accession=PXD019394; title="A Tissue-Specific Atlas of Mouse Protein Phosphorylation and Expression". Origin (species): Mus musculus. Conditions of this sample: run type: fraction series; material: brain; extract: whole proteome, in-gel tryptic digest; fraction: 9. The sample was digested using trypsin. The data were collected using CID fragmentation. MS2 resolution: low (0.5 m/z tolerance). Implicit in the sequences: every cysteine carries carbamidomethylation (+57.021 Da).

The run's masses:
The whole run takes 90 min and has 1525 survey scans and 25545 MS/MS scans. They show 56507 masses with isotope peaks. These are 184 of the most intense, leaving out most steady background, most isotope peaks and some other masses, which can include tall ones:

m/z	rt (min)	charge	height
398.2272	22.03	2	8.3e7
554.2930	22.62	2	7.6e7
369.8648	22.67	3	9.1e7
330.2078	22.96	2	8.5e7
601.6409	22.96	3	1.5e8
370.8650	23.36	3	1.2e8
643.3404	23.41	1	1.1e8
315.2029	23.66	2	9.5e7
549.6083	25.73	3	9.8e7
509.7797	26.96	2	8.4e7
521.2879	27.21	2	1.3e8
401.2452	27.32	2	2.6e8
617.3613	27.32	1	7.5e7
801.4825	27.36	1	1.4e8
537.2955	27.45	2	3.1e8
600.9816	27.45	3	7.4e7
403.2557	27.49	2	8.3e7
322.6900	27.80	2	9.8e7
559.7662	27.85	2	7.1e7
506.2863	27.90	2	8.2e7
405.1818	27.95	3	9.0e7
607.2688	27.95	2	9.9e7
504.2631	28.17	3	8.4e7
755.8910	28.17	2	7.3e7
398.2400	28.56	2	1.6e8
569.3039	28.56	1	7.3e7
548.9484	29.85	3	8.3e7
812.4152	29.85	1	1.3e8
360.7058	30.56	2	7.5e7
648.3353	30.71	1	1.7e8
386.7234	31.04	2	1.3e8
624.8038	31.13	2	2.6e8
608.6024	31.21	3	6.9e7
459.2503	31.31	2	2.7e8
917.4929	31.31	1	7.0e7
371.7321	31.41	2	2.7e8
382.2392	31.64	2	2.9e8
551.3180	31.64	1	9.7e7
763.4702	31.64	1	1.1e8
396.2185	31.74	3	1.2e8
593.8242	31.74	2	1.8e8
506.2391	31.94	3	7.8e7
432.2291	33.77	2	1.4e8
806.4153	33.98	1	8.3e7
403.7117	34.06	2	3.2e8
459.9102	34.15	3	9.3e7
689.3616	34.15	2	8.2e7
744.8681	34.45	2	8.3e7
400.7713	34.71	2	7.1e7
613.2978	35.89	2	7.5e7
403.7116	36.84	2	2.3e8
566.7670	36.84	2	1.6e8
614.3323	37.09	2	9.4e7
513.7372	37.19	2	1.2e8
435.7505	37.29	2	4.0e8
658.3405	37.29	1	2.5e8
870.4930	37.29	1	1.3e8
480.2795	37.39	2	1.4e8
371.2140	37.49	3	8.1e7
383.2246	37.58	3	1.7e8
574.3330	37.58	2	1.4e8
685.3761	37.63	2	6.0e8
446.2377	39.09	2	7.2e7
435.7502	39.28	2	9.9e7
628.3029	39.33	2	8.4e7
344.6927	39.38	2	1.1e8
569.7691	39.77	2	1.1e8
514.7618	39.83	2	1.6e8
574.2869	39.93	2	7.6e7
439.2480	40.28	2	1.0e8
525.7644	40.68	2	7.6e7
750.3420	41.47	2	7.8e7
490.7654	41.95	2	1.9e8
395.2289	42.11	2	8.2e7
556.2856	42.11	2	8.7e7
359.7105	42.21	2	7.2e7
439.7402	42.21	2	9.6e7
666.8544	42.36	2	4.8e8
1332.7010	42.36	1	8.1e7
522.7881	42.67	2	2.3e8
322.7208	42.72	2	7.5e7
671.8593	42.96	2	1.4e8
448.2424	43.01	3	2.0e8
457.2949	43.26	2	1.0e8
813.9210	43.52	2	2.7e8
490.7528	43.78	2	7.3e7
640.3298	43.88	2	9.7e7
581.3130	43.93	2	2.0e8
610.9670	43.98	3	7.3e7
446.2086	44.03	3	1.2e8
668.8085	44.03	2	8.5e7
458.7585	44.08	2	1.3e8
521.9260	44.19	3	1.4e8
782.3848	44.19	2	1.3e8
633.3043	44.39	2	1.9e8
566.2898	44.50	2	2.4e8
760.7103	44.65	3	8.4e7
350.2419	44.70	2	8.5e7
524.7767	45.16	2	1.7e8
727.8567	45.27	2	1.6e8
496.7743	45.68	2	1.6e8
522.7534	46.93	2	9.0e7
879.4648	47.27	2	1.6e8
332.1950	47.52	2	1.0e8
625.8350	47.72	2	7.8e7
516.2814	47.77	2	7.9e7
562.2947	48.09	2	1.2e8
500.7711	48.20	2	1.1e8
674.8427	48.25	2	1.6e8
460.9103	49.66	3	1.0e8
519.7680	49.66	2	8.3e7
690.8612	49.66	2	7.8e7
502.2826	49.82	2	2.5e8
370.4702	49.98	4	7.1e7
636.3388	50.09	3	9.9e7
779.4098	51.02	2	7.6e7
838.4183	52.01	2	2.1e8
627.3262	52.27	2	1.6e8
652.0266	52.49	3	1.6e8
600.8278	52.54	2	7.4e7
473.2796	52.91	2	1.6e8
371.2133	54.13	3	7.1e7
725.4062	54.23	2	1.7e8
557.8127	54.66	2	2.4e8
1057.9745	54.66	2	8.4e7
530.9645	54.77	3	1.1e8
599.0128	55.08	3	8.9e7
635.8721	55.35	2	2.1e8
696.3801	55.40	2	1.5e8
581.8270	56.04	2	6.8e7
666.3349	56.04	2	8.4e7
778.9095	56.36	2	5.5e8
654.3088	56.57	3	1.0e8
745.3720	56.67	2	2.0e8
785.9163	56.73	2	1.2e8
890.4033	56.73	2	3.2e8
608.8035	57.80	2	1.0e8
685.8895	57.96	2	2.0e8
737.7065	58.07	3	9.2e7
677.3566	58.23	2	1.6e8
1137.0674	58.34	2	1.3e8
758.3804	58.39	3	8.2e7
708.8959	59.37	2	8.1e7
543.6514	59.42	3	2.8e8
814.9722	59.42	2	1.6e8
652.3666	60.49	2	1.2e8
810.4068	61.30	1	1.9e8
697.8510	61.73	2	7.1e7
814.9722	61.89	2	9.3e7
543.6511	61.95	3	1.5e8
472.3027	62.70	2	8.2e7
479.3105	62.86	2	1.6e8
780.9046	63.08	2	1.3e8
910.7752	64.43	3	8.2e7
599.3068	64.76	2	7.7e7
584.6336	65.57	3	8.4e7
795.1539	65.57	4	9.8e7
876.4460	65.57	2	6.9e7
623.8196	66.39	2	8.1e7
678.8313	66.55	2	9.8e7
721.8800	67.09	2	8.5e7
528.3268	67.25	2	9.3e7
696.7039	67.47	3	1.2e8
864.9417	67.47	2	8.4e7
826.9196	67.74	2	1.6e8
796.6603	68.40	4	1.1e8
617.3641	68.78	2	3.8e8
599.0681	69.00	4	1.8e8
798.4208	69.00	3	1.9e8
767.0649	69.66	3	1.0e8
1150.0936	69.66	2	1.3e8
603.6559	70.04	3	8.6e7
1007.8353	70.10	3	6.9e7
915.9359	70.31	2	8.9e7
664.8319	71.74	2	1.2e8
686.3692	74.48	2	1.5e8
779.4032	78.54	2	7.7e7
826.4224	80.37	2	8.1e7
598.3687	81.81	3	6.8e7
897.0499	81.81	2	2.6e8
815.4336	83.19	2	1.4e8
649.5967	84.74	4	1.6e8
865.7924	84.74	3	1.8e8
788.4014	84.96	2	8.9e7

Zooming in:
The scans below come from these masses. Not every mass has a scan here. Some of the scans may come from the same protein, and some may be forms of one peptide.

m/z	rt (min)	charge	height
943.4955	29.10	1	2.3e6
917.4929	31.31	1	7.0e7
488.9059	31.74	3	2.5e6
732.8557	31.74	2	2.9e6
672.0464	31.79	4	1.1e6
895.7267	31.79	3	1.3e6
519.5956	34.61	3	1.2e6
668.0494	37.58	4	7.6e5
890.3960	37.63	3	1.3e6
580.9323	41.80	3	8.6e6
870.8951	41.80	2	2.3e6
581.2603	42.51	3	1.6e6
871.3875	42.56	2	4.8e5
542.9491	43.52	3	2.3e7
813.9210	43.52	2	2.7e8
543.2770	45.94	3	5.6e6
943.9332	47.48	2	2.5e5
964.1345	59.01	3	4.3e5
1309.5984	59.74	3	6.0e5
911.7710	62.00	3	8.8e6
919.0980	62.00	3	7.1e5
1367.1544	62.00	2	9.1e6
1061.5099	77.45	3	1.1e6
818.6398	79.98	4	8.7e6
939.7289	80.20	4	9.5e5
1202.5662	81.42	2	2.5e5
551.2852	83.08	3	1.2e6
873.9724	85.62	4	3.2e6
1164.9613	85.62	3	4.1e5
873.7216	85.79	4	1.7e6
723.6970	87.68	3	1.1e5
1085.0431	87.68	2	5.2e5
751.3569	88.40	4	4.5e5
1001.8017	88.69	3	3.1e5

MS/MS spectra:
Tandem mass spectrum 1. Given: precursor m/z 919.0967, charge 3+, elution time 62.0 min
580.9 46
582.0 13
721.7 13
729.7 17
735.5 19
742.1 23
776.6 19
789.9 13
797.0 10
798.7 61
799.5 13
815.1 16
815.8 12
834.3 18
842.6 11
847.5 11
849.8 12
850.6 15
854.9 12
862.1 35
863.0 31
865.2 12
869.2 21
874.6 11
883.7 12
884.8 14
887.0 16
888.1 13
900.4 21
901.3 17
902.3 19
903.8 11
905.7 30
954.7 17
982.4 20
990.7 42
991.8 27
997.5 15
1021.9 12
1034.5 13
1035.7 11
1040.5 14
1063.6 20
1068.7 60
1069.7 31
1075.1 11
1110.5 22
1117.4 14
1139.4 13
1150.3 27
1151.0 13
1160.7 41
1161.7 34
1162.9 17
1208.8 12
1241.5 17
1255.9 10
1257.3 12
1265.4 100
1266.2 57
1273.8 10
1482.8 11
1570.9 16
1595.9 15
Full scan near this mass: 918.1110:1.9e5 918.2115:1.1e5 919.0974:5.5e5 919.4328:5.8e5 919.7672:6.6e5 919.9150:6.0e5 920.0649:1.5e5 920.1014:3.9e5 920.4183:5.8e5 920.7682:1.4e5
Best hit: LIDDYGVEEEPAELPEGTSLTVDNK plus a sodium ion in place of a proton (+21.982 Da), site not determined
Certainty: about even
Next best: none close
From: Transcriptional activator protein Pur-alpha (Pura, P42669), if the peptide is right
Assigned peaks: 1063.6 y10 | 1160.7 y11 | 580.9 y11²⁺ | 1273.8 y12 | 1570.9 y15 | 1068.7 y20²⁺ | 1150.3 y21²⁺ | 1265.4 y23²⁺ | 905.7 b8 | 1482.8 b13 | 742.1 b13²⁺ | 1595.9 b14 | 798.7 b14²⁺ | 776.6 y7 or b7 | 990.7 y18²⁺ or b18²⁺ | 1161.7 y11 iso1

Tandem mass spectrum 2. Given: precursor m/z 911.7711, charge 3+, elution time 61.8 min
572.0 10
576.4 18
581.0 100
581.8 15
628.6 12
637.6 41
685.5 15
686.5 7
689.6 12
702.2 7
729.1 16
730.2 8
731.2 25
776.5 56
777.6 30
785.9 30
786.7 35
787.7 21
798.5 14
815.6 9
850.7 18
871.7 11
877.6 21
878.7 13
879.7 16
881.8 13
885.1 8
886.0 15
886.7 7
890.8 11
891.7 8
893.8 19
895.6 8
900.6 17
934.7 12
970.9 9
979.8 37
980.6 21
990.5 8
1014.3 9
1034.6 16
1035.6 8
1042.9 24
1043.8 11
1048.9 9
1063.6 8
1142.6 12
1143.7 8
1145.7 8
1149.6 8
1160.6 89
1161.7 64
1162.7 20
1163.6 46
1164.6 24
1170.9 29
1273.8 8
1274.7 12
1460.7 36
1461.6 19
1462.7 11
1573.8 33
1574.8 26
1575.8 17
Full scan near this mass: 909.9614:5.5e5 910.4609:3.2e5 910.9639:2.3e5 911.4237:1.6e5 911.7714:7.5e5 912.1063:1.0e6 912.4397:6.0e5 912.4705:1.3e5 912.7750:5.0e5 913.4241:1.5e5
Best hit: LIDDYGVEEEPAELPEGTSLTVDNK
Certainty: highly likely
Next best: none close
From: Transcriptional activator protein Pur-alpha (Pura, P42669)
Assigned peaks: 576.4 y5 | 689.6 y6 | 877.6 y8 | 934.7 y9 | 1063.6 y10 | 1160.6 y11 | 581.0 y11²⁺ | 1273.8 y12 | 637.6 y12²⁺ | 702.2 y13²⁺ | 785.9 y15²⁺ | 850.7 y16²⁺ | 1034.6 b9 | 1163.6 b10 | 1460.7 b13 | 731.2 b13²⁺ | 1573.8 b14 | 900.6 b16²⁺ | 1142.6 y11-H2O | 628.6 y12-H2O²⁺ | 1145.7 b10-H2O | 1014.3 b19-H2O²⁺ | 1170.9 b22-H2O²⁺ | 776.5 y7 or b7 | 979.8 y18²⁺ or b18²⁺ | 878.7 y8 iso1 | 1035.6 b9 iso1 | 1161.7 y11 iso1 | 1164.6 b10 iso1 | 1461.6 b13 iso1 | 1574.8 b14 iso1

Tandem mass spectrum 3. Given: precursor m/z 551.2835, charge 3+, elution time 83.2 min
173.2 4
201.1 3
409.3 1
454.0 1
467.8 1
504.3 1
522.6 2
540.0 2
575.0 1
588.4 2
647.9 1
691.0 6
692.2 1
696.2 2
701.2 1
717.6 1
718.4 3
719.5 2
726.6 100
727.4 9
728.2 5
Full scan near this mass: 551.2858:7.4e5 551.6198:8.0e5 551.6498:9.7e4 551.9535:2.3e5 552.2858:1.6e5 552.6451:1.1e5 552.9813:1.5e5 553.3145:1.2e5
Best hit: SLADELALVDVLEDK + a sodium ion in place of a proton (+21.982 Da) (site open)
Certainty: about even
Next best: none close
From: L-lactate dehydrogenase B chain (Ldhb, P16125), if the peptide is right
Assigned peaks: 718.4 y6 | 691.0 y12²⁺ | 726.6 y13²⁺ | 201.1 b2 | 173.2 a2 | 719.5 y6 iso1

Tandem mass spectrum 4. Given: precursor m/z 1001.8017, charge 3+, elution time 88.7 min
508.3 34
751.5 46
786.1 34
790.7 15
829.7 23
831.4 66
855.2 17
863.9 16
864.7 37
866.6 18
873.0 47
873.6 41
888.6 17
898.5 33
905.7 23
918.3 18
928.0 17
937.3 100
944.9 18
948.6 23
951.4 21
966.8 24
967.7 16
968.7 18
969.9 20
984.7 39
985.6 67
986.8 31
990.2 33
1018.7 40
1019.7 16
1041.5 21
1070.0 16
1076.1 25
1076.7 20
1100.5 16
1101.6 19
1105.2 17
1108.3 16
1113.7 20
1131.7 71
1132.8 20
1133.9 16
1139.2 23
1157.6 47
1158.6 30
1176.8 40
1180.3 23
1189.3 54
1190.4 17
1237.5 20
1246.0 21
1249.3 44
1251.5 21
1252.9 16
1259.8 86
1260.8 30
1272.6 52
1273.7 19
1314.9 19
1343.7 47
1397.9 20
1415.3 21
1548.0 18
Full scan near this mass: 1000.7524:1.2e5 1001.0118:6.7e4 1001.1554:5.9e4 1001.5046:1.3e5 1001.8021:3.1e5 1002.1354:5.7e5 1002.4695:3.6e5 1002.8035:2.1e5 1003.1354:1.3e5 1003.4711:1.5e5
Best hit: LLASEIYDILQSSNLADGDSFNEMN[Deamidated]SR
Certainty: about even
Next best: LLASEIYDILQSSNLADGDSFN[Deamidated]EMNSR - about even
From: Armadillo repeat-containing protein 1 (Armc1, Q9D7A8)
Assigned peaks, taking the likeliest candidate: 508.3 y4 | 751.5 y6 | 898.5 y7 | 985.6 y8 | 1100.5 y9 | 1157.6 y10 | 1272.6 y11 | 1343.7 y12 | 786.1 y14²⁺ | 829.7 y15²⁺ | 873.0 y16²⁺ | 937.3 y17²⁺ | 1189.3 y21²⁺ | 1246.0 y22²⁺ | 905.7 b8 | 1018.7 b9 | 1131.7 b10 | 1259.8 b11 | 1548.0 b14 | 831.4 b15²⁺ | 866.6 b16²⁺ | 1415.3 b26²⁺ | 928.0 y17-H2O²⁺ | 1180.3 y21-H2O²⁺ | 1113.7 b10-H2O | 1019.7 b9 iso1 | 1132.8 b10 iso1 | 1158.6 y10 iso1 | 1260.8 b11 iso1 | 1273.7 y11 iso1

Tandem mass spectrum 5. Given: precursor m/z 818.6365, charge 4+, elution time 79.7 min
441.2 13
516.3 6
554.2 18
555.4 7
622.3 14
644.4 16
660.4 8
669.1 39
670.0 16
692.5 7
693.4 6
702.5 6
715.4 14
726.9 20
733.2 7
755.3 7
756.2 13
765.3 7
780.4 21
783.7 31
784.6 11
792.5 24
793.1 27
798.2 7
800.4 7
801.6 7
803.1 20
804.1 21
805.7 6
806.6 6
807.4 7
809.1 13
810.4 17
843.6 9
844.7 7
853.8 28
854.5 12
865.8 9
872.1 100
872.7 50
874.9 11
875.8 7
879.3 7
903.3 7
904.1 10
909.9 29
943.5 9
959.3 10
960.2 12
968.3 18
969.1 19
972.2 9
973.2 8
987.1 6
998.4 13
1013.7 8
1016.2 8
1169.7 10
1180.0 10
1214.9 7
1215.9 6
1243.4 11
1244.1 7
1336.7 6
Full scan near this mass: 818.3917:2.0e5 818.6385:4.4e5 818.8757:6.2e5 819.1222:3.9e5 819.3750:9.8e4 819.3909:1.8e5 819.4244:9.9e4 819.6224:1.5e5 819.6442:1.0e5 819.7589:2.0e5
Best hit: DYLGDFIEHYAQLGPSQPPDLAQAQDEPR selected as M+1
Certainty: about even
Next best: DYLGDFIEHYAQ[Deamidated]LGPSQPPDLAQAQDEPR - less likely; DYLGDFIEHYAQLGPSQ[Deamidated]PPDLAQAQDEPR - less likely
From: Transcriptional activator protein Pur-alpha (Pura, P42669)
Assigned peaks, taking the likeliest candidate: 516.3 y4 | 644.4 y5 | 715.4 y6 | 843.6 y7 | 1336.7 y12 | 669.1 y12²⁺ | 853.8 y16²⁺ | 909.9 y17²⁺ | 998.4 y27³⁺ | 726.9 b12²⁺ | 783.7 b13²⁺ | 904.1 b16²⁺ | 968.3 b17²⁺ | 803.1 b14-H2O²⁺

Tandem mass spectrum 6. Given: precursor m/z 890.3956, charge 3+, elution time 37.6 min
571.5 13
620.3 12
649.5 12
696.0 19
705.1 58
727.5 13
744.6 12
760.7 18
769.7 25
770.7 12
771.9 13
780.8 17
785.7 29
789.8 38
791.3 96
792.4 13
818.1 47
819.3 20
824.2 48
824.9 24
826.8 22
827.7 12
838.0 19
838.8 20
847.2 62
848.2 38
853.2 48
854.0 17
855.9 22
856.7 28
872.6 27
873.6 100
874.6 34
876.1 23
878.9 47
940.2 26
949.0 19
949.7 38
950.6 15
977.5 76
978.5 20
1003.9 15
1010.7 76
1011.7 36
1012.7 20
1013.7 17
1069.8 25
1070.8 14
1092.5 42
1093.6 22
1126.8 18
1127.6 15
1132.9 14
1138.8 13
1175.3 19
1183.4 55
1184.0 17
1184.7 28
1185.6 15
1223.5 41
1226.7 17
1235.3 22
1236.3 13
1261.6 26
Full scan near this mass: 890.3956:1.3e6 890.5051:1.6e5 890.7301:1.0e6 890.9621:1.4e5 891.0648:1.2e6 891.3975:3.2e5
Best hit: LSTDDLKTEEEGKMDGEGNAEDGTK
Certainty: almost certain
Next best: none close
From: Sodium channel regulatory subunit beta-2 (Scn2b, Q56A07)
Assigned peaks: 620.3 y6 | 791.3 y8 | 977.5 y10 | 1092.5 y11 | 1223.5 y12 | 705.1 y14²⁺ | 769.7 y15²⁺ | 949.0 y18²⁺ | 1069.8 y20²⁺ | 1235.3 y23²⁺ | 1261.6 b11 | 789.8 b14²⁺ | 847.2 b15²⁺ | 1183.4 b22²⁺ | 940.2 b17²⁺ or y18-H2O²⁺ | 792.4 y8 iso1 | 978.5 y10 iso1 | 1093.6 y11 iso1

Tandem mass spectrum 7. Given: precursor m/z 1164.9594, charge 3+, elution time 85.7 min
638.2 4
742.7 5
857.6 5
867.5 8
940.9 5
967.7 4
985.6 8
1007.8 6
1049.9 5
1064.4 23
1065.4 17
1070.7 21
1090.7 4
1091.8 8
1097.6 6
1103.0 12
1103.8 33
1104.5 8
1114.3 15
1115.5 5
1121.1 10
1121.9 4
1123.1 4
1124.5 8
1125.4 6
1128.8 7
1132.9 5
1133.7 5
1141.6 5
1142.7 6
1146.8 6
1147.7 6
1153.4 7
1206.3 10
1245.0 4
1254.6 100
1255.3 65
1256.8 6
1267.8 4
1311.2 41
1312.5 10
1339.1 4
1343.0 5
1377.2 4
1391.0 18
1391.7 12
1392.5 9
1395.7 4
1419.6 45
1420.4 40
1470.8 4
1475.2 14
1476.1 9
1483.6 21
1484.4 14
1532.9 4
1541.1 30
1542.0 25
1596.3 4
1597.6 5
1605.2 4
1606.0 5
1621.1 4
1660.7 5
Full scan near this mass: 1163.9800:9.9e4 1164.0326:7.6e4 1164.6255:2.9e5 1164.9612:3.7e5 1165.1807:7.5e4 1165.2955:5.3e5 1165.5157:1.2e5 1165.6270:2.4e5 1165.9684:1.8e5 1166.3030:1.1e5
Best hit: AIVQDQGCLPGLILFMDHPN[Deamidated]PPVVHSALLALR
Certainty: about even
Next best: none close
From: Armadillo repeat-containing protein 1 (Armc1, Q9D7A8), if the peptide is right
Assigned peaks: 1121.1 y20²⁺ | 1206.3 y22²⁺ | 1254.6 y23²⁺ | 1311.2 y24²⁺ | 1391.0 y25²⁺ | 1483.6 y27²⁺ | 1541.1 y28²⁺ | 1070.7 y29³⁺ | 1103.8 y30³⁺ | 985.6 b9 | 1064.4 b10-H2O or y19²⁺ | 1419.6 y26²⁺ or b26²⁺ | 1475.2 y27-H2O²⁺ or y27-NH3²⁺

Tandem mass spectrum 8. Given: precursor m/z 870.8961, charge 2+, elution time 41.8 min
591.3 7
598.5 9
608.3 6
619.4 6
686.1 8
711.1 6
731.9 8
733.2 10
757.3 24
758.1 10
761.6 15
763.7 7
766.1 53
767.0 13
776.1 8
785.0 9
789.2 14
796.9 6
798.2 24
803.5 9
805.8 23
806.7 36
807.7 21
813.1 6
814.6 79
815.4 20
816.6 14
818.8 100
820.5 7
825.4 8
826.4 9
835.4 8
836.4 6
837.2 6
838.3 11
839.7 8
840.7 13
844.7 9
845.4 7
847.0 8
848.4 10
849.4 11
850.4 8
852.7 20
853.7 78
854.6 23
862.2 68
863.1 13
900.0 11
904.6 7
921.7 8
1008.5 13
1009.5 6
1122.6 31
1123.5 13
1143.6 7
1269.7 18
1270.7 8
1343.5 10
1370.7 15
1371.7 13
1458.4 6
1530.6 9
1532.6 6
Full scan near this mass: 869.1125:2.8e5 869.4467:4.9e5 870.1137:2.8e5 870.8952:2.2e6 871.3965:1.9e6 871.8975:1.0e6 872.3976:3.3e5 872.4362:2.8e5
Best hit: LPCTFNSCYTVNHK
Certainty: almost certain
Next best: none close
From: Sodium channel regulatory subunit beta-2 (Scn2b, Q56A07)
Assigned peaks: 598.5 y5 | 761.6 y6 | 921.7 y7 | 1008.5 y8 | 1122.6 y9 | 1269.7 y10 | 1370.7 y11 | 686.1 y11²⁺ | 1530.6 y12 | 766.1 y12²⁺ | 814.6 y13²⁺ | 619.4 b5 | 820.5 b7 | 1143.6 b9 | 1343.5 b11 | 798.2 b13²⁺ | 904.6 y7-NH3 | 591.3 a5 | 862.2 prec-H2O²⁺ | 1009.5 y8 iso1 | 1123.5 y9 iso1 | 1270.7 y10 iso1 | 1371.7 y11 iso1

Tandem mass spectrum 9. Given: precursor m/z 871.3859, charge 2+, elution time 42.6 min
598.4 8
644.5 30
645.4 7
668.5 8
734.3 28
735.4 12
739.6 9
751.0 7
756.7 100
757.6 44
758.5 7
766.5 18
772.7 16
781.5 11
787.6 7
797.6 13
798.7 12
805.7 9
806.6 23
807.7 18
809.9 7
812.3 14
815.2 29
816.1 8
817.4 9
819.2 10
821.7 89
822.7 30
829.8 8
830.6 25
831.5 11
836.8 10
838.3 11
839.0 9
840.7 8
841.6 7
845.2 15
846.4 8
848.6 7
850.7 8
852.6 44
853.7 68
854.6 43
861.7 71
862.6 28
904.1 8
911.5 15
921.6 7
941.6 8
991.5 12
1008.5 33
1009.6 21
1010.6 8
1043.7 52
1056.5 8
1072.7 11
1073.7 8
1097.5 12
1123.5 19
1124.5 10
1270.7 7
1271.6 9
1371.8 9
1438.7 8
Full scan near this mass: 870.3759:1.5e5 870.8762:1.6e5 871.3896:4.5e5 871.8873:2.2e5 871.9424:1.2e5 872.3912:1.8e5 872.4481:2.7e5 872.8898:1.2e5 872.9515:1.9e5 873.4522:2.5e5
Relative to scan 8, the neutral mass is about 0.98 Da heavier. Shared peaks include that scan's y5, y7, y8 and y12²⁺.
Best hit: LPCTFN[Deamidated]SCYTVNHK
Certainty: almost certain
Next best: none close
From: Sodium channel regulatory subunit beta-2 (Scn2b, Q56A07)
Assigned peaks: 598.4 y5 | 921.6 y7 | 1008.5 y8 | 1123.5 y9 | 1270.7 y10 | 1371.8 y11 | 766.5 y12²⁺ | 815.2 y13²⁺ | 734.3 b6 | 991.5 y8-NH3 | 735.4 b6 iso1 | 1009.6 y8 iso1 | 1124.5 y9 iso1

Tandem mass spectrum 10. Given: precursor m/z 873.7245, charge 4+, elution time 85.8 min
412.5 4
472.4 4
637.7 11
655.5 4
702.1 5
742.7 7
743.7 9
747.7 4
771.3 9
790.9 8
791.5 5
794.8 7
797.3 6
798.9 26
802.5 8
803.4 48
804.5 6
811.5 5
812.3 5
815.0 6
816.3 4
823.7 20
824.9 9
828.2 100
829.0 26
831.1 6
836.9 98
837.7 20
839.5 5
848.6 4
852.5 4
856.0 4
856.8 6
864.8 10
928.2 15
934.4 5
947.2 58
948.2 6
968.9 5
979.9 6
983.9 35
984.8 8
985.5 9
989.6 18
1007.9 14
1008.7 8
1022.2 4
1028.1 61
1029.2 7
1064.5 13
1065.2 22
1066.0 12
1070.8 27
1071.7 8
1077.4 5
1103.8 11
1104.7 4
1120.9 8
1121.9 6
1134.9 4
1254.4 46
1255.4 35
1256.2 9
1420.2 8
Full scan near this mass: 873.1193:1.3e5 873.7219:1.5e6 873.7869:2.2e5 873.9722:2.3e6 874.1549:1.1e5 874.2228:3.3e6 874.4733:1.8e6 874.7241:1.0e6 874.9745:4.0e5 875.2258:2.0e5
Best hit: AIVQDQGCLPGLILFMDHPNPPVVHSALLALR
Certainty: highly likely
Next best: none close
From: Armadillo repeat-containing protein 1 (Armc1, Q9D7A8)
Assigned peaks: 472.4 y4 | 743.7 y7 | 1120.9 y20²⁺ | 1254.4 y23²⁺ | 836.9 y23³⁺ | 989.6 y27³⁺ | 655.5 b6 | 985.5 b9 | 1007.9 y18²⁺ or b28³⁺

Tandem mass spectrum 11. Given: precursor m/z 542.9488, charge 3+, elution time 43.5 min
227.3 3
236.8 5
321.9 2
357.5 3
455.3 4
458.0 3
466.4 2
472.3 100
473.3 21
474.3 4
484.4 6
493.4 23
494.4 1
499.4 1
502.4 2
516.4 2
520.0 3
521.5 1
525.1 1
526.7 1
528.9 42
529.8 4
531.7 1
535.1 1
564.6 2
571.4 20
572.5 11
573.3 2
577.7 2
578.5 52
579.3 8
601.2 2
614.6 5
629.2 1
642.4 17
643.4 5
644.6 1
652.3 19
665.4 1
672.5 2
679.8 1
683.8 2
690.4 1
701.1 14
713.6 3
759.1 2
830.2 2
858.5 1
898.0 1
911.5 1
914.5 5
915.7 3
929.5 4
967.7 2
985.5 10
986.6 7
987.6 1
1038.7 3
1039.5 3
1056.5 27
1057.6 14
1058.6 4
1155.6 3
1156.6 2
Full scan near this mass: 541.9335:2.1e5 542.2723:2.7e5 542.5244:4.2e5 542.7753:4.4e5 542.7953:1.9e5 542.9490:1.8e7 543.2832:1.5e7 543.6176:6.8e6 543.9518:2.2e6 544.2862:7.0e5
Best hit: LIASVADDEAAVPNNK
Certainty: highly likely
Next best: none close
From: L-lactate dehydrogenase B chain (Ldhb, P16125)
Assigned peaks: 472.3 y4 | 236.8 y4²⁺ | 571.4 y5 | 642.4 y6 | 701.1 y14²⁺ | 227.3 b2 | 484.4 b5 | 914.5 b9 | 985.5 b10 | 493.4 b10²⁺ | 1056.5 b11 | 528.9 b11²⁺ | 1155.6 b12 | 578.5 b12²⁺ | 455.3 y4-NH3 | 652.3 b7-H2O | 520.0 b11-H2O²⁺ | 473.3 y4 iso1 | 643.4 y6 iso1 | 915.7 b9 iso1 | 986.6 b10 iso1 | 1057.6 b11 iso1 | 1156.6 b12 iso1

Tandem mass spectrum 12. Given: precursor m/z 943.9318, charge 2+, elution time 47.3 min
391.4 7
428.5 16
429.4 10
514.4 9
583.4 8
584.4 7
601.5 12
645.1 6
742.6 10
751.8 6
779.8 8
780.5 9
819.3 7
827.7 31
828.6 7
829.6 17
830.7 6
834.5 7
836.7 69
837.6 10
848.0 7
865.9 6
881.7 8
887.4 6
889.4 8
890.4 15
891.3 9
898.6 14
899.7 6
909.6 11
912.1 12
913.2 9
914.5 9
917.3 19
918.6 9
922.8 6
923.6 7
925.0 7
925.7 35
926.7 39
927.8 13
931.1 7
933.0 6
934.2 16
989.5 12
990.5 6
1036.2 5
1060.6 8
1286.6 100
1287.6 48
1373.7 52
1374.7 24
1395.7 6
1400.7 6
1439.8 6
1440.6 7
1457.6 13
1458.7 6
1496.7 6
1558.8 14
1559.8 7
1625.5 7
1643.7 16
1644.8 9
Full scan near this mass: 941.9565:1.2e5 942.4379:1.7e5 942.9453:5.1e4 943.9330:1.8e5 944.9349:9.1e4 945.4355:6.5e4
Best hit: SQLGQSPEACSSYTFPK
Certainty: almost certain
Next best: none close
From: Enoyl-CoA delta isomerase 2 (Eci2, Q9WUR2)
Assigned peaks: 391.4 y3 | 829.6 y7 | 989.5 y8 | 1060.6 y9 | 1286.6 y11 | 1373.7 y12 | 1558.8 y14 | 836.7 y15²⁺ | 514.4 b5 | 601.5 b6 | 898.6 b9 | 1395.7 b13 | 1496.7 b14 | 1643.7 b15 | 583.4 b6-H2O | 742.6 y6 or y13-H2O²⁺ | 827.7 y15-H2O²⁺ or b8 | 830.7 y7 iso1 | 899.7 b9 iso1 | 990.5 y8 iso1 | 1287.6 y11 iso1 | 1374.7 y12 iso1 | 1559.8 y14 iso1 | 1644.8 b15 iso1

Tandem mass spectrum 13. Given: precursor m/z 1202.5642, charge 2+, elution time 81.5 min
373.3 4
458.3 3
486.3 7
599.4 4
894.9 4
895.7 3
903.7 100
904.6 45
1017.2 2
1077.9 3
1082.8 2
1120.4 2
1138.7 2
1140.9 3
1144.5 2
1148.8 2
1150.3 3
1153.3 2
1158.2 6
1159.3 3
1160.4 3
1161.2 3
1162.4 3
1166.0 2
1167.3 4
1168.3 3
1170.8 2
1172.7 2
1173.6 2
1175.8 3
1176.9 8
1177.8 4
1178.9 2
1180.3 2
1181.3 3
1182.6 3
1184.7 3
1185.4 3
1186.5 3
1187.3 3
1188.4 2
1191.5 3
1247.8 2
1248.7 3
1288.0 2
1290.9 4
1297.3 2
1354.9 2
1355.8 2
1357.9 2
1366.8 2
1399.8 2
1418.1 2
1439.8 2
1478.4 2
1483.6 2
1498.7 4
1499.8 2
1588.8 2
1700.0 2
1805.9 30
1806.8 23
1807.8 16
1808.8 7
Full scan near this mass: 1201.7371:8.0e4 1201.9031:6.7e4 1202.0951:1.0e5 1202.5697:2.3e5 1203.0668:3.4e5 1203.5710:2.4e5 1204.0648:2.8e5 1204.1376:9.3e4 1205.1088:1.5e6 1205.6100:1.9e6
Best hit: [Gln->pyro-Glu]-QFNLIPPICEQAEYHMFQR
Certainty: about even
Next best: none close
From: Voltage-gated potassium channel subunit beta-2 (Kcnab2, P62482), if the peptide is right
Assigned peaks: 1498.7 y11 | 1805.9 y14 | 903.7 y14²⁺ | 373.3 b3 | 486.3 b4 | 599.4 b5 | 458.3 a4 | 1499.8 y11 iso1 | 1806.8 y14 iso1

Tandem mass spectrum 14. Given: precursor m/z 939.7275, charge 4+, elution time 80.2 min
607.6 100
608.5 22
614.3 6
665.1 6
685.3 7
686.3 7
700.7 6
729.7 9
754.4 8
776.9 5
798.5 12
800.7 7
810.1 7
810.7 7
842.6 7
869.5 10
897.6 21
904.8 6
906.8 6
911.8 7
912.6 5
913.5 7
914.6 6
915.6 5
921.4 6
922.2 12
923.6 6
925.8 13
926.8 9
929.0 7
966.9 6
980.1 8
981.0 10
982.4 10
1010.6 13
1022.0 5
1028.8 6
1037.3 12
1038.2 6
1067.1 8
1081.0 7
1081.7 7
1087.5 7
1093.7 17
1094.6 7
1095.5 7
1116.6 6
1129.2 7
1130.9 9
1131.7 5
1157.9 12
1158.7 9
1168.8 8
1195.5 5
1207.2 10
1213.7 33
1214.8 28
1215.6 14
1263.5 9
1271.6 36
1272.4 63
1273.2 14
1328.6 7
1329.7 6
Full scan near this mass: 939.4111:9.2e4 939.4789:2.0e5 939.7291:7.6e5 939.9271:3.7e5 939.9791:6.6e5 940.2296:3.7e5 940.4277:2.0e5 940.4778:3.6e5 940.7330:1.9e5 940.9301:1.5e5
Best hit: HDIITLLGVGGHWVTTEENLQLDPPDSHCLFLK selected as M+1
Certainty: more likely than not
Next best: HDIITLLGVGGHWVTTEENLQ[Deamidated]LDPPDSHCLFLK - less likely; HDIITLLGVGGHWVTTEEN[Deamidated]LQLDPPDSHCLFLK - less likely
From: Quinone oxidoreductase-like protein 1 (Cryzl1, Q921W4)
Assigned peaks, taking the likeliest candidate: 1116.6 y9 | 1328.6 y11 | 1129.2 y19²⁺ | 1130.9 y30³⁺ | 980.1 b18²⁺ | 1037.3 b19²⁺ | 1093.7 b20²⁺ | 729.7 b20³⁺ | 1157.9 b21²⁺ | 607.6 b12²⁺ or y10²⁺ | 1213.7 y10 or b12 | 1271.6 y21²⁺ or b23²⁺ | 1329.7 y11 iso1

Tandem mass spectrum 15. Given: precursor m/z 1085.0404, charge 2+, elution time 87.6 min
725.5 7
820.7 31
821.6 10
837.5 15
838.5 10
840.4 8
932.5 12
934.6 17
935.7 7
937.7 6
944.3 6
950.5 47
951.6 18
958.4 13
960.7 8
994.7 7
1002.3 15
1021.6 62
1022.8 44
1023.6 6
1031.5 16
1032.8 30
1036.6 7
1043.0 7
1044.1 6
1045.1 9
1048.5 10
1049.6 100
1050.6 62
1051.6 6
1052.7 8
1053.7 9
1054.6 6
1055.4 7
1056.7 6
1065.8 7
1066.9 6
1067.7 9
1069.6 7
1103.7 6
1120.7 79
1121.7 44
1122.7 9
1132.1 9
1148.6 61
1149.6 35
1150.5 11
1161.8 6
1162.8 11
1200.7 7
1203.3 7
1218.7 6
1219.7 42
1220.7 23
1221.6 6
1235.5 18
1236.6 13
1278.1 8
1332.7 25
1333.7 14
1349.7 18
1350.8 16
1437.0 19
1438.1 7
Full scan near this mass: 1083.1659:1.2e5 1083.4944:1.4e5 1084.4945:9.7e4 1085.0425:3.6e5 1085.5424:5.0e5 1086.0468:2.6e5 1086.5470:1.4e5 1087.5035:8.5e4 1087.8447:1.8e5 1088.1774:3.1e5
Best hit: YSPDCTIIVVSNPVDILTY
Certainty: highly likely
Next best: none close
From: L-lactate dehydrogenase B chain (Ldhb, P16125)
Assigned peaks: 820.7 y7 | 934.6 y8 | 1021.6 y9 | 1120.7 y10 | 1219.7 y11 | 837.5 b7 | 950.5 b8 | 1049.6 b9 | 1148.6 b10 | 1349.7 b12 | 1103.7 y10-NH3 | 932.5 b8-H2O | 1031.5 b9-H2O | 1332.7 y12 or b12-NH3 | 821.6 y7 iso1 | 838.5 b7 iso1 | 935.7 y8 iso1 | 951.6 b8 iso1 | 1022.8 y9 iso1 | 1050.6 b9 iso1 | 1121.7 y10 iso1 | 1149.6 b10 iso1 | 1220.7 y11 iso1 | 1350.8 b12 iso1

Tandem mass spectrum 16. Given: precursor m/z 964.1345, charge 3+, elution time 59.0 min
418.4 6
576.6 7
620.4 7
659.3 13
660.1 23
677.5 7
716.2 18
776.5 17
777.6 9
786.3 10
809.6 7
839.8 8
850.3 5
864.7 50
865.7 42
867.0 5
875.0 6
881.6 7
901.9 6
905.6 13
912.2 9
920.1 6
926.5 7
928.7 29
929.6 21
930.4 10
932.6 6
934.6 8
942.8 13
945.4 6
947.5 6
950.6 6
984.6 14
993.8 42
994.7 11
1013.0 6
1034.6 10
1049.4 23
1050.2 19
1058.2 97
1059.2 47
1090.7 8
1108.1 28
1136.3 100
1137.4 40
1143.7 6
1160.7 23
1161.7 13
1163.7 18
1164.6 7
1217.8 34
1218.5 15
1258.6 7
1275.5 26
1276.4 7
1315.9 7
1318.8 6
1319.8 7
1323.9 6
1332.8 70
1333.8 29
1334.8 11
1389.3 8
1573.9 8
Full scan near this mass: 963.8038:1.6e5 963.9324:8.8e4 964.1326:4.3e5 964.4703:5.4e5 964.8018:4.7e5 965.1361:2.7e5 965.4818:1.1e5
Relative to scan 2, this peptide measures about 157.09 Da heavier. The peaks in common include scan 2's b10 and b14. Shifted by that mass, divided by the ion's charge: that scan's y12²⁺ to 716.2 (y13²⁺ here), y15²⁺ to 864.7 (y16²⁺ here).
Best hit: LIDDYGVEEEPAELPEGTSLTVDN[Deamidated]KR
Certainty: highly likely
Next best: none close
From: Transcriptional activator protein Pur-alpha (Pura, P42669)
Assigned peaks: 418.4 y3 | 716.2 y13²⁺ | 864.7 y16²⁺ | 993.8 y18²⁺ | 1058.2 y19²⁺ | 1136.3 y21²⁺ | 1217.8 y22²⁺ | 1275.5 y23²⁺ | 1332.8 y24²⁺ | 1389.3 y25²⁺ | 620.4 b5 | 677.5 b6 | 776.5 b7 | 905.6 b8 | 1163.7 b10 | 1573.9 b14 | 984.6 y18-H2O²⁺ | 1049.4 y19-H2O²⁺ | 1323.9 y24-H2O²⁺ | 659.3 b6-H2O or y12²⁺ | 1034.6 y9 or b9 | 777.6 b7 iso1 | 1164.6 b10 iso1

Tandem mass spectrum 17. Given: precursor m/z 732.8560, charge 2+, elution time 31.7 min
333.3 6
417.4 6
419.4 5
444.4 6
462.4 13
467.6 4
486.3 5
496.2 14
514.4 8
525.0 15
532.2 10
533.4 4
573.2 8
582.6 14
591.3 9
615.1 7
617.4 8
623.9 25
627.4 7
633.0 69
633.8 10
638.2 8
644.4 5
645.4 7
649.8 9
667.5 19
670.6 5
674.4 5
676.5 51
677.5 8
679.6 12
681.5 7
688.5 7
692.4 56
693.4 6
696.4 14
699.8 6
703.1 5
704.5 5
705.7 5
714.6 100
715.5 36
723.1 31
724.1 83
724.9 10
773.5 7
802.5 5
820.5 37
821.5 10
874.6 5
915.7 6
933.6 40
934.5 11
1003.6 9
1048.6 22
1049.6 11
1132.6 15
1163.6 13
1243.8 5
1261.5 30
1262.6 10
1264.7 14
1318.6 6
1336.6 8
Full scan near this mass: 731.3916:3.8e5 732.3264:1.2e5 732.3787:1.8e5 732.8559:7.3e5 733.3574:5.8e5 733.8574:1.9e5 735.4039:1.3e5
Best hit: LSTDDLKTEEEGK
Certainty: almost certain
Next best: none close
From: Sodium channel regulatory subunit beta-2 (Scn2b, Q56A07)
Assigned peaks: 333.3 y3 | 462.4 y4 | 591.3 y5 | 692.4 y6 | 820.5 y7 | 933.6 y8 | 1048.6 y9 | 525.0 y9²⁺ | 1163.6 y10 | 582.6 y10²⁺ | 1264.7 y11 | 633.0 y11²⁺ | 676.5 y12²⁺ | 417.4 b4 | 532.2 b5 | 645.4 b6 | 773.5 b7 | 874.6 b8 | 1003.6 b9 | 1132.6 b10 | 1261.5 b11 | 1318.6 b12 | 444.4 y4-H2O | 674.4 y6-H2O | 802.5 y7-H2O | 623.9 y11-H2O²⁺ | 667.5 y12-H2O²⁺ | 514.4 b5-H2O | 627.4 b6-H2O | 1243.8 b11-H2O | 617.4 a6 | 724.1 prec-H2O²⁺ | 533.4 b5 iso1 | 693.4 y6 iso1 | 821.5 y7 iso1 | 934.5 y8 iso1 | 1049.6 y9 iso1 | 1262.6 b11 iso1

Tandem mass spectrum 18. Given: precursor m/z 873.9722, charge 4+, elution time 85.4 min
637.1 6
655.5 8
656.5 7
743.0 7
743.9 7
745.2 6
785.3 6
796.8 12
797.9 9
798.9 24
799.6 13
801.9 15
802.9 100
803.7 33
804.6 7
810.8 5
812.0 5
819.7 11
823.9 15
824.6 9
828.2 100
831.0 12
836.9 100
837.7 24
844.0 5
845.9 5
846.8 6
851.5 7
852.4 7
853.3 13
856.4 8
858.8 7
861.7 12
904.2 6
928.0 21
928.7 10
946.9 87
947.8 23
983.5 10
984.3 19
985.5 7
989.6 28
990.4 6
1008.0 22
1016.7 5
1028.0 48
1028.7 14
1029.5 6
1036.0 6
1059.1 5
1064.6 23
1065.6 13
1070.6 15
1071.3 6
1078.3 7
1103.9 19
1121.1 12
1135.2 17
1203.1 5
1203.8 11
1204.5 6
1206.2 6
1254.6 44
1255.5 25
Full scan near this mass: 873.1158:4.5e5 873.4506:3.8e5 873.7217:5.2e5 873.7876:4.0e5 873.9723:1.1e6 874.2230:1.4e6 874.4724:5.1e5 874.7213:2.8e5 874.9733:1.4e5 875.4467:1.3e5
Against scan 10, this peptide measures about 0.99 Da heavier. Shared peaks include scan 10's b6, y20²⁺, y23²⁺ and y23³⁺.
Best hit: AIVQDQGCLPGLILFMDHPN[Deamidated]PPVVHSALLALR
Certainty: more likely than not
Next best: none close
From: Armadillo repeat-containing protein 1 (Armc1, Q9D7A8), if the peptide is right
Assigned peaks: 1121.1 y20²⁺ | 1206.2 y22²⁺ | 1254.6 y23²⁺ | 836.9 y23³⁺ | 1028.0 y28³⁺ | 1103.9 y30³⁺ | 655.5 b6 | 946.9 y26³⁺ or b26³⁺ | 1008.0 y18²⁺ or b28³⁺ | 1064.6 y19²⁺ or b10-H2O

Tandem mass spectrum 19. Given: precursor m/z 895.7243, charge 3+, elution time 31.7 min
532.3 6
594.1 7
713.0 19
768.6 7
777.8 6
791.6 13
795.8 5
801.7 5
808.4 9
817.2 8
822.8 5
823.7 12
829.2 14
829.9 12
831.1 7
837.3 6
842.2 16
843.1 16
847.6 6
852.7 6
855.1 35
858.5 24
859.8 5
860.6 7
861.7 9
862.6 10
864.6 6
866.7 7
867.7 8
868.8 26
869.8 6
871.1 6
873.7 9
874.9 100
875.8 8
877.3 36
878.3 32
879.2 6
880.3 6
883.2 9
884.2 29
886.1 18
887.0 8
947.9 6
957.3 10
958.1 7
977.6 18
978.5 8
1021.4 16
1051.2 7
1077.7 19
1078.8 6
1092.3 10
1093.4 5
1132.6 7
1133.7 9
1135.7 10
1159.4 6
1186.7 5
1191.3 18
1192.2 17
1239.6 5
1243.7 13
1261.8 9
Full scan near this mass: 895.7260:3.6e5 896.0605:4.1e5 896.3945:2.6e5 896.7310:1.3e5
Compared with scan 6, this peptide measures about 15.99 Da heavier. Shared peaks include that scan's b11, y8 and y10. Moved by the same mass, divided by the ion's charge: that scan's b15²⁺ to 855.1, b22²⁺ to 1191.3, y12 to 1239.6, y14²⁺ to 713.0, y18²⁺ to 957.3.
Best hit: LSTDDLKTEEEGKM[Oxidation]DGEGNAEDGTK
Certainty: almost certain
Next best: none close
From: Sodium channel regulatory subunit beta-2 (Scn2b, Q56A07)
Assigned peaks: 791.6 y8 | 977.6 y10 | 1239.6 y12 | 713.0 y14²⁺ | 842.2 y16²⁺ | 957.3 y18²⁺ | 1021.4 y19²⁺ | 1077.7 y20²⁺ | 858.5 y24³⁺ | 1132.6 b10 | 1261.8 b11 | 855.1 b15²⁺ | 1133.7 b21²⁺ | 1191.3 b22²⁺ | 874.9 b8 or b16-H2O²⁺ | 978.5 y10 iso1

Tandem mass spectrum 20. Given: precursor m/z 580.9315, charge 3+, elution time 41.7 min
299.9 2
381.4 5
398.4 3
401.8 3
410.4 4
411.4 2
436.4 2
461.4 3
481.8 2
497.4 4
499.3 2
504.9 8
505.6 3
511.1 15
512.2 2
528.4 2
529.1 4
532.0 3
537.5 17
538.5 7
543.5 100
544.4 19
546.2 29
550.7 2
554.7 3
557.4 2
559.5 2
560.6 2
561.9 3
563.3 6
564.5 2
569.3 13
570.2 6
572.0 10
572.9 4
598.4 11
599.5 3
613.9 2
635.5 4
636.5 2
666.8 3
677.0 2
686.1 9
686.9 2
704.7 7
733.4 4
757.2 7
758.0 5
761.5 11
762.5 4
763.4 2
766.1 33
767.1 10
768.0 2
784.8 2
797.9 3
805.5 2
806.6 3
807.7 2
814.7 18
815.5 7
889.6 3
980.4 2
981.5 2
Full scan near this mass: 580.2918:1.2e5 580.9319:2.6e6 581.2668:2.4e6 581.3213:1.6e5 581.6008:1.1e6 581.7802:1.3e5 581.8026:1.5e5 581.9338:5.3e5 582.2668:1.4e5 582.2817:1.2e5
Same neutral mass as scan 8, at another charge and at about the same time. The peaks in common include scan 8's b13²⁺, y5, y6, y11²⁺, y12²⁺ and y13²⁺.
Best hit: LPCTFNSCYTVNHK
Certainty: almost certain
Next best: none close
From: Sodium channel regulatory subunit beta-2 (Scn2b, Q56A07)
Assigned peaks: 398.4 y3 | 497.4 y4 | 598.4 y5 | 761.5 y6 | 461.4 y7²⁺ | 504.9 y8²⁺ | 561.9 y9²⁺ | 635.5 y10²⁺ | 686.1 y11²⁺ | 766.1 y12²⁺ | 511.1 y12³⁺ | 814.7 y13²⁺ | 543.5 y13³⁺ | 733.4 b6 | 980.4 b8 | 797.9 b13²⁺ | 599.5 y5 iso1 | 762.5 y6 iso1 | 981.5 b8 iso1

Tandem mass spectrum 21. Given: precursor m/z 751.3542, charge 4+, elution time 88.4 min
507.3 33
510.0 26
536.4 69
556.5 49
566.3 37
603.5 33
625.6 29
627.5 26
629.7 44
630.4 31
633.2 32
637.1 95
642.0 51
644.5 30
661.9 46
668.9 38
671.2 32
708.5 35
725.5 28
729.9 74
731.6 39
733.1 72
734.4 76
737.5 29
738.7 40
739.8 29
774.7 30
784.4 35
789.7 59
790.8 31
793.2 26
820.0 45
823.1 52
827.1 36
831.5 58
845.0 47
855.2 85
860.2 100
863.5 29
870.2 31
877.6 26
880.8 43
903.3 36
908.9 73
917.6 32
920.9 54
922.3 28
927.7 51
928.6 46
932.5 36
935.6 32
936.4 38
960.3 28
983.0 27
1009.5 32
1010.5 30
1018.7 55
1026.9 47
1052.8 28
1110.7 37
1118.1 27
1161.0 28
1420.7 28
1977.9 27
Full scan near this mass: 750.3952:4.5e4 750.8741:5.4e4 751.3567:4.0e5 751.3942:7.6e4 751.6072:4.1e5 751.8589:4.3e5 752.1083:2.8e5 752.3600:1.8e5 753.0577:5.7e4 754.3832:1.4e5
Best hit: LLASEIYDILQSSNLADGDSFNEMNSR
Certainty: about even
Next best: none close
From: Armadillo repeat-containing protein 1 (Armc1, Q9D7A8), if the peptide is right
Assigned peaks: 507.3 y4 | 936.4 y17²⁺ | 627.5 b6 | 1018.7 b9 | 510.0 b9²⁺ | 774.7 b14²⁺ | 863.5 y16-H2O²⁺ | 708.5 b13-H2O²⁺ | 1118.1 b21-H2O²⁺ | 877.6 a8

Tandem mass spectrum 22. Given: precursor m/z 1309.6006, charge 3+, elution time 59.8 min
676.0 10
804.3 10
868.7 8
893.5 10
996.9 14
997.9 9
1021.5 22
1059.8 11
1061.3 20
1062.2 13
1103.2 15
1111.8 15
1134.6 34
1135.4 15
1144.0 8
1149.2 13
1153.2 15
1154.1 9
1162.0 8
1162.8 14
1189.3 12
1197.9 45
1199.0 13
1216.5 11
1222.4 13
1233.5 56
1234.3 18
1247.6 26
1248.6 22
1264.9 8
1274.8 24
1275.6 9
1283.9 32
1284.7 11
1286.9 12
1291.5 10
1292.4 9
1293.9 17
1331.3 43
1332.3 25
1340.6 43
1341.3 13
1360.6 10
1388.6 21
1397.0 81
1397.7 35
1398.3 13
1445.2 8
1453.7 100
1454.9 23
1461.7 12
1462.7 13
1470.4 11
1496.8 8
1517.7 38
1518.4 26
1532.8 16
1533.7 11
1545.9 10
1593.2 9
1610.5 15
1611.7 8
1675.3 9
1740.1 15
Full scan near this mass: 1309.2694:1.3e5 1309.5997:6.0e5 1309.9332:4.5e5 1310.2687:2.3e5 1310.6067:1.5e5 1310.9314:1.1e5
Best hit: RAACEQLHQQQQ[Deamidated]QQQEETTAATLLLQGEEEGEED
Certainty: less likely
Next best: RAACEQLHQQQQQ[Deamidated]QQEETTAATLLLQGEEEGEED - less likely; RAACEQLHQQQ[Deamidated]QQQQEETTAATLLLQGEEEGEED - less likely; RAACEQLHQ[Deamidated]QQQQQQEETTAATLLLQGEEEGEED - less likely
From: Transcriptional activator protein Pur-alpha (Pura, P42669), if the peptide is right
Assigned peaks, taking the likeliest candidate: 893.5 y8 | 1021.5 y9 | 1134.6 y10 | 1247.6 y11 | 1360.6 y12 | 1461.7 y13 | 1532.8 y14 | 676.0 b11²⁺ | 868.7 b14²⁺ | 1162.8 b19²⁺ | 1197.9 b20²⁺ | 1233.5 b21²⁺ | 1283.9 b22²⁺ | 1340.6 b23²⁺ | 1397.0 b24²⁺ | 1453.7 b25²⁺ | 1517.7 b26²⁺ | 1675.3 b29²⁺ | 1740.1 b30²⁺ | 1462.7 b12-NH3 | 1103.2 b18-H2O²⁺ | 1189.3 b20-H2O²⁺ | 1248.6 y11 iso1 | 1533.7 y14 iso1

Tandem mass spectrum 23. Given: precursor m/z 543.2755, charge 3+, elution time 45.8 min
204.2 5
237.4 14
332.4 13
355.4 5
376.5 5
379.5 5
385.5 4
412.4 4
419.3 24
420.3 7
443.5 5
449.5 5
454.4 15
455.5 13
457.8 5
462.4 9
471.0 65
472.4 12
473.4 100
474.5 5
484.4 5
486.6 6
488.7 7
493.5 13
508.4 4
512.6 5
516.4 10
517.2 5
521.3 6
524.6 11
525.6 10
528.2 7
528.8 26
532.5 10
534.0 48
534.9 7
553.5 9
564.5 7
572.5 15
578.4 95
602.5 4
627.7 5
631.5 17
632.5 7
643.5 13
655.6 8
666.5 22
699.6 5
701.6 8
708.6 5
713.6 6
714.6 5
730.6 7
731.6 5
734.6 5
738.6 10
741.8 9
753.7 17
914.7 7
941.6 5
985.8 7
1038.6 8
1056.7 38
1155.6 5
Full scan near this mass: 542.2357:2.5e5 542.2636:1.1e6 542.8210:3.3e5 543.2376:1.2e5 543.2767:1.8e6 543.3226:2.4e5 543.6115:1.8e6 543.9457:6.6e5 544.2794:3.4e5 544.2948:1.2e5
Relative to scan 11, the neutral mass is about 0.98 Da heavier. Recurring here: that scan's b5, b9, b10, b10²⁺, b11, b12 and b12²⁺.
Best hit: LIASVADDEAAVPNN[Deamidated]K
Certainty: about even
Next best: LIASVADDEAAVPN[Deamidated]NK - about even
From: L-lactate dehydrogenase B chain (Ldhb, P16125)
Assigned peaks, taking the likeliest candidate: 473.4 y4 | 237.4 y4²⁺ | 572.5 y5 | 643.5 y6 | 701.6 y14²⁺ | 385.5 b4 | 484.4 b5 | 914.7 b9 | 985.8 b10 | 493.5 b10²⁺ | 1056.7 b11 | 1155.6 b12 | 578.4 b12²⁺ | 741.8 b15²⁺ | 471.0 y9-H2O²⁺ | 1038.6 b11-H2O | 474.5 y4 iso1

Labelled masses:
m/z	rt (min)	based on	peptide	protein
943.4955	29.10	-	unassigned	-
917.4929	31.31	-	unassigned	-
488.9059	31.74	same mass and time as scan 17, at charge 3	LSTDDLKTEEEGK	Scn2b
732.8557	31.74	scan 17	LSTDDLKTEEEGK	Scn2b
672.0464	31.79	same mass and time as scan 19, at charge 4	LSTDDLKTEEEGKM[Oxidation]DGEGNAEDGTK	Scn2b
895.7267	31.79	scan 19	LSTDDLKTEEEGKM[Oxidation]DGEGNAEDGTK	Scn2b
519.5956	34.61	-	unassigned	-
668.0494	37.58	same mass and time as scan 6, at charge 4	LSTDDLKTEEEGKMDGEGNAEDGTK	Scn2b
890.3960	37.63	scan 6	LSTDDLKTEEEGKMDGEGNAEDGTK	Scn2b
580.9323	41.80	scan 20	LPCTFNSCYTVNHK	Scn2b
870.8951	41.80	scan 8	LPCTFNSCYTVNHK	Scn2b
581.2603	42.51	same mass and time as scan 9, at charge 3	LPCTFN[Deamidated]SCYTVNHK	Scn2b
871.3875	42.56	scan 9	LPCTFN[Deamidated]SCYTVNHK	Scn2b
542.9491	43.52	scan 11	LIASVADDEAAVPNNK	Ldhb
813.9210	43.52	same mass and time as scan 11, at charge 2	LIASVADDEAAVPNNK	Ldhb
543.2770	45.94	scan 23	LIASVADDEAAVPNN[Deamidated]K (site uncertain)	Ldhb
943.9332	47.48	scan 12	SQLGQSPEACSSYTFPK	Eci2
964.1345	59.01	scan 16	LIDDYGVEEEPAELPEGTSLTVDN[Deamidated]KR	Pura
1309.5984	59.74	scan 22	RAACEQLHQQQQ[Deamidated]QQQEETTAATLLLQGEEEGEED (only a guess)	Pura, if the peptide is right
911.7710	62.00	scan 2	LIDDYGVEEEPAELPEGTSLTVDNK	Pura
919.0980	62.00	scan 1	LIDDYGVEEEPAELPEGTSLTVDNK, carrying a sodium ion in place of a proton (+21.982 Da) at an undetermined site (only a guess)	Pura, if the peptide is right
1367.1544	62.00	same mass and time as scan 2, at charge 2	LIDDYGVEEEPAELPEGTSLTVDNK	Pura
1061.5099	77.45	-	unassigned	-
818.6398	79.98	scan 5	DYLGDFIEHYAQLGPSQPPDLAQAQDEPR selected as M+1 (modification uncertain)	Pura
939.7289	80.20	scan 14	HDIITLLGVGGHWVTTEENLQLDPPDSHCLFLK selected as M+1 (modification uncertain)	Cryzl1
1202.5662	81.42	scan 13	[Gln->pyro-Glu]-QFNLIPPICEQAEYHMFQR (uncertain)	Kcnab2, if the peptide is right
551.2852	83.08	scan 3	SLADELALVDVLEDK with a sodium ion in place of a proton (+21.982 Da); the site is not settled (only a guess)	Ldhb, if the peptide is right
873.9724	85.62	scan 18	AIVQDQGCLPGLILFMDHPN[Deamidated]PPVVHSALLALR (uncertain)	Armc1, if the peptide is right
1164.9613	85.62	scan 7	AIVQDQGCLPGLILFMDHPN[Deamidated]PPVVHSALLALR (only a guess)	Armc1, if the peptide is right
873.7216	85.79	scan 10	AIVQDQGCLPGLILFMDHPNPPVVHSALLALR	Armc1
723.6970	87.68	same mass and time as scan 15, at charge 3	YSPDCTIIVVSNPVDILTY	Ldhb
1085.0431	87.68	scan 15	YSPDCTIIVVSNPVDILTY	Ldhb
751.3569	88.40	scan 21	LLASEIYDILQSSNLADGDSFNEMNSR (uncertain)	Armc1, if the peptide is right
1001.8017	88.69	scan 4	LLASEIYDILQSSNLADGDSFNEMN[Deamidated]SR (site uncertain)	Armc1

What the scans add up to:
- Scans 2, 5 and 16: 3 peptides of Transcriptional activator protein Pur-alpha (Pura, P42669). These scans cover residues 111-139 and 204-229 of its 321 residues. Scans 1 and 22 may belong here too.
- Scans 4 and 10: 2 peptides of Armadillo repeat-containing protein 1 (Armc1, Q9D7A8). These scans cover residues 33-64 and 101-127 of its 282 residues. Scans 7, 18 and 21 may belong here too.
- Scans 6, 8, 9, 17, 19 and 20: 3 peptides of Sodium channel regulatory subunit beta-2 (Scn2b, Q56A07). These scans cover residues 48-61 and 191-215 of its 215 residues.
- Scans 11, 15 and 23: 2 peptides of L-lactate dehydrogenase B chain (Ldhb, P16125). These scans cover residues 8-23 and 128-146 of its 334 residues. Scan 3 may belong here too.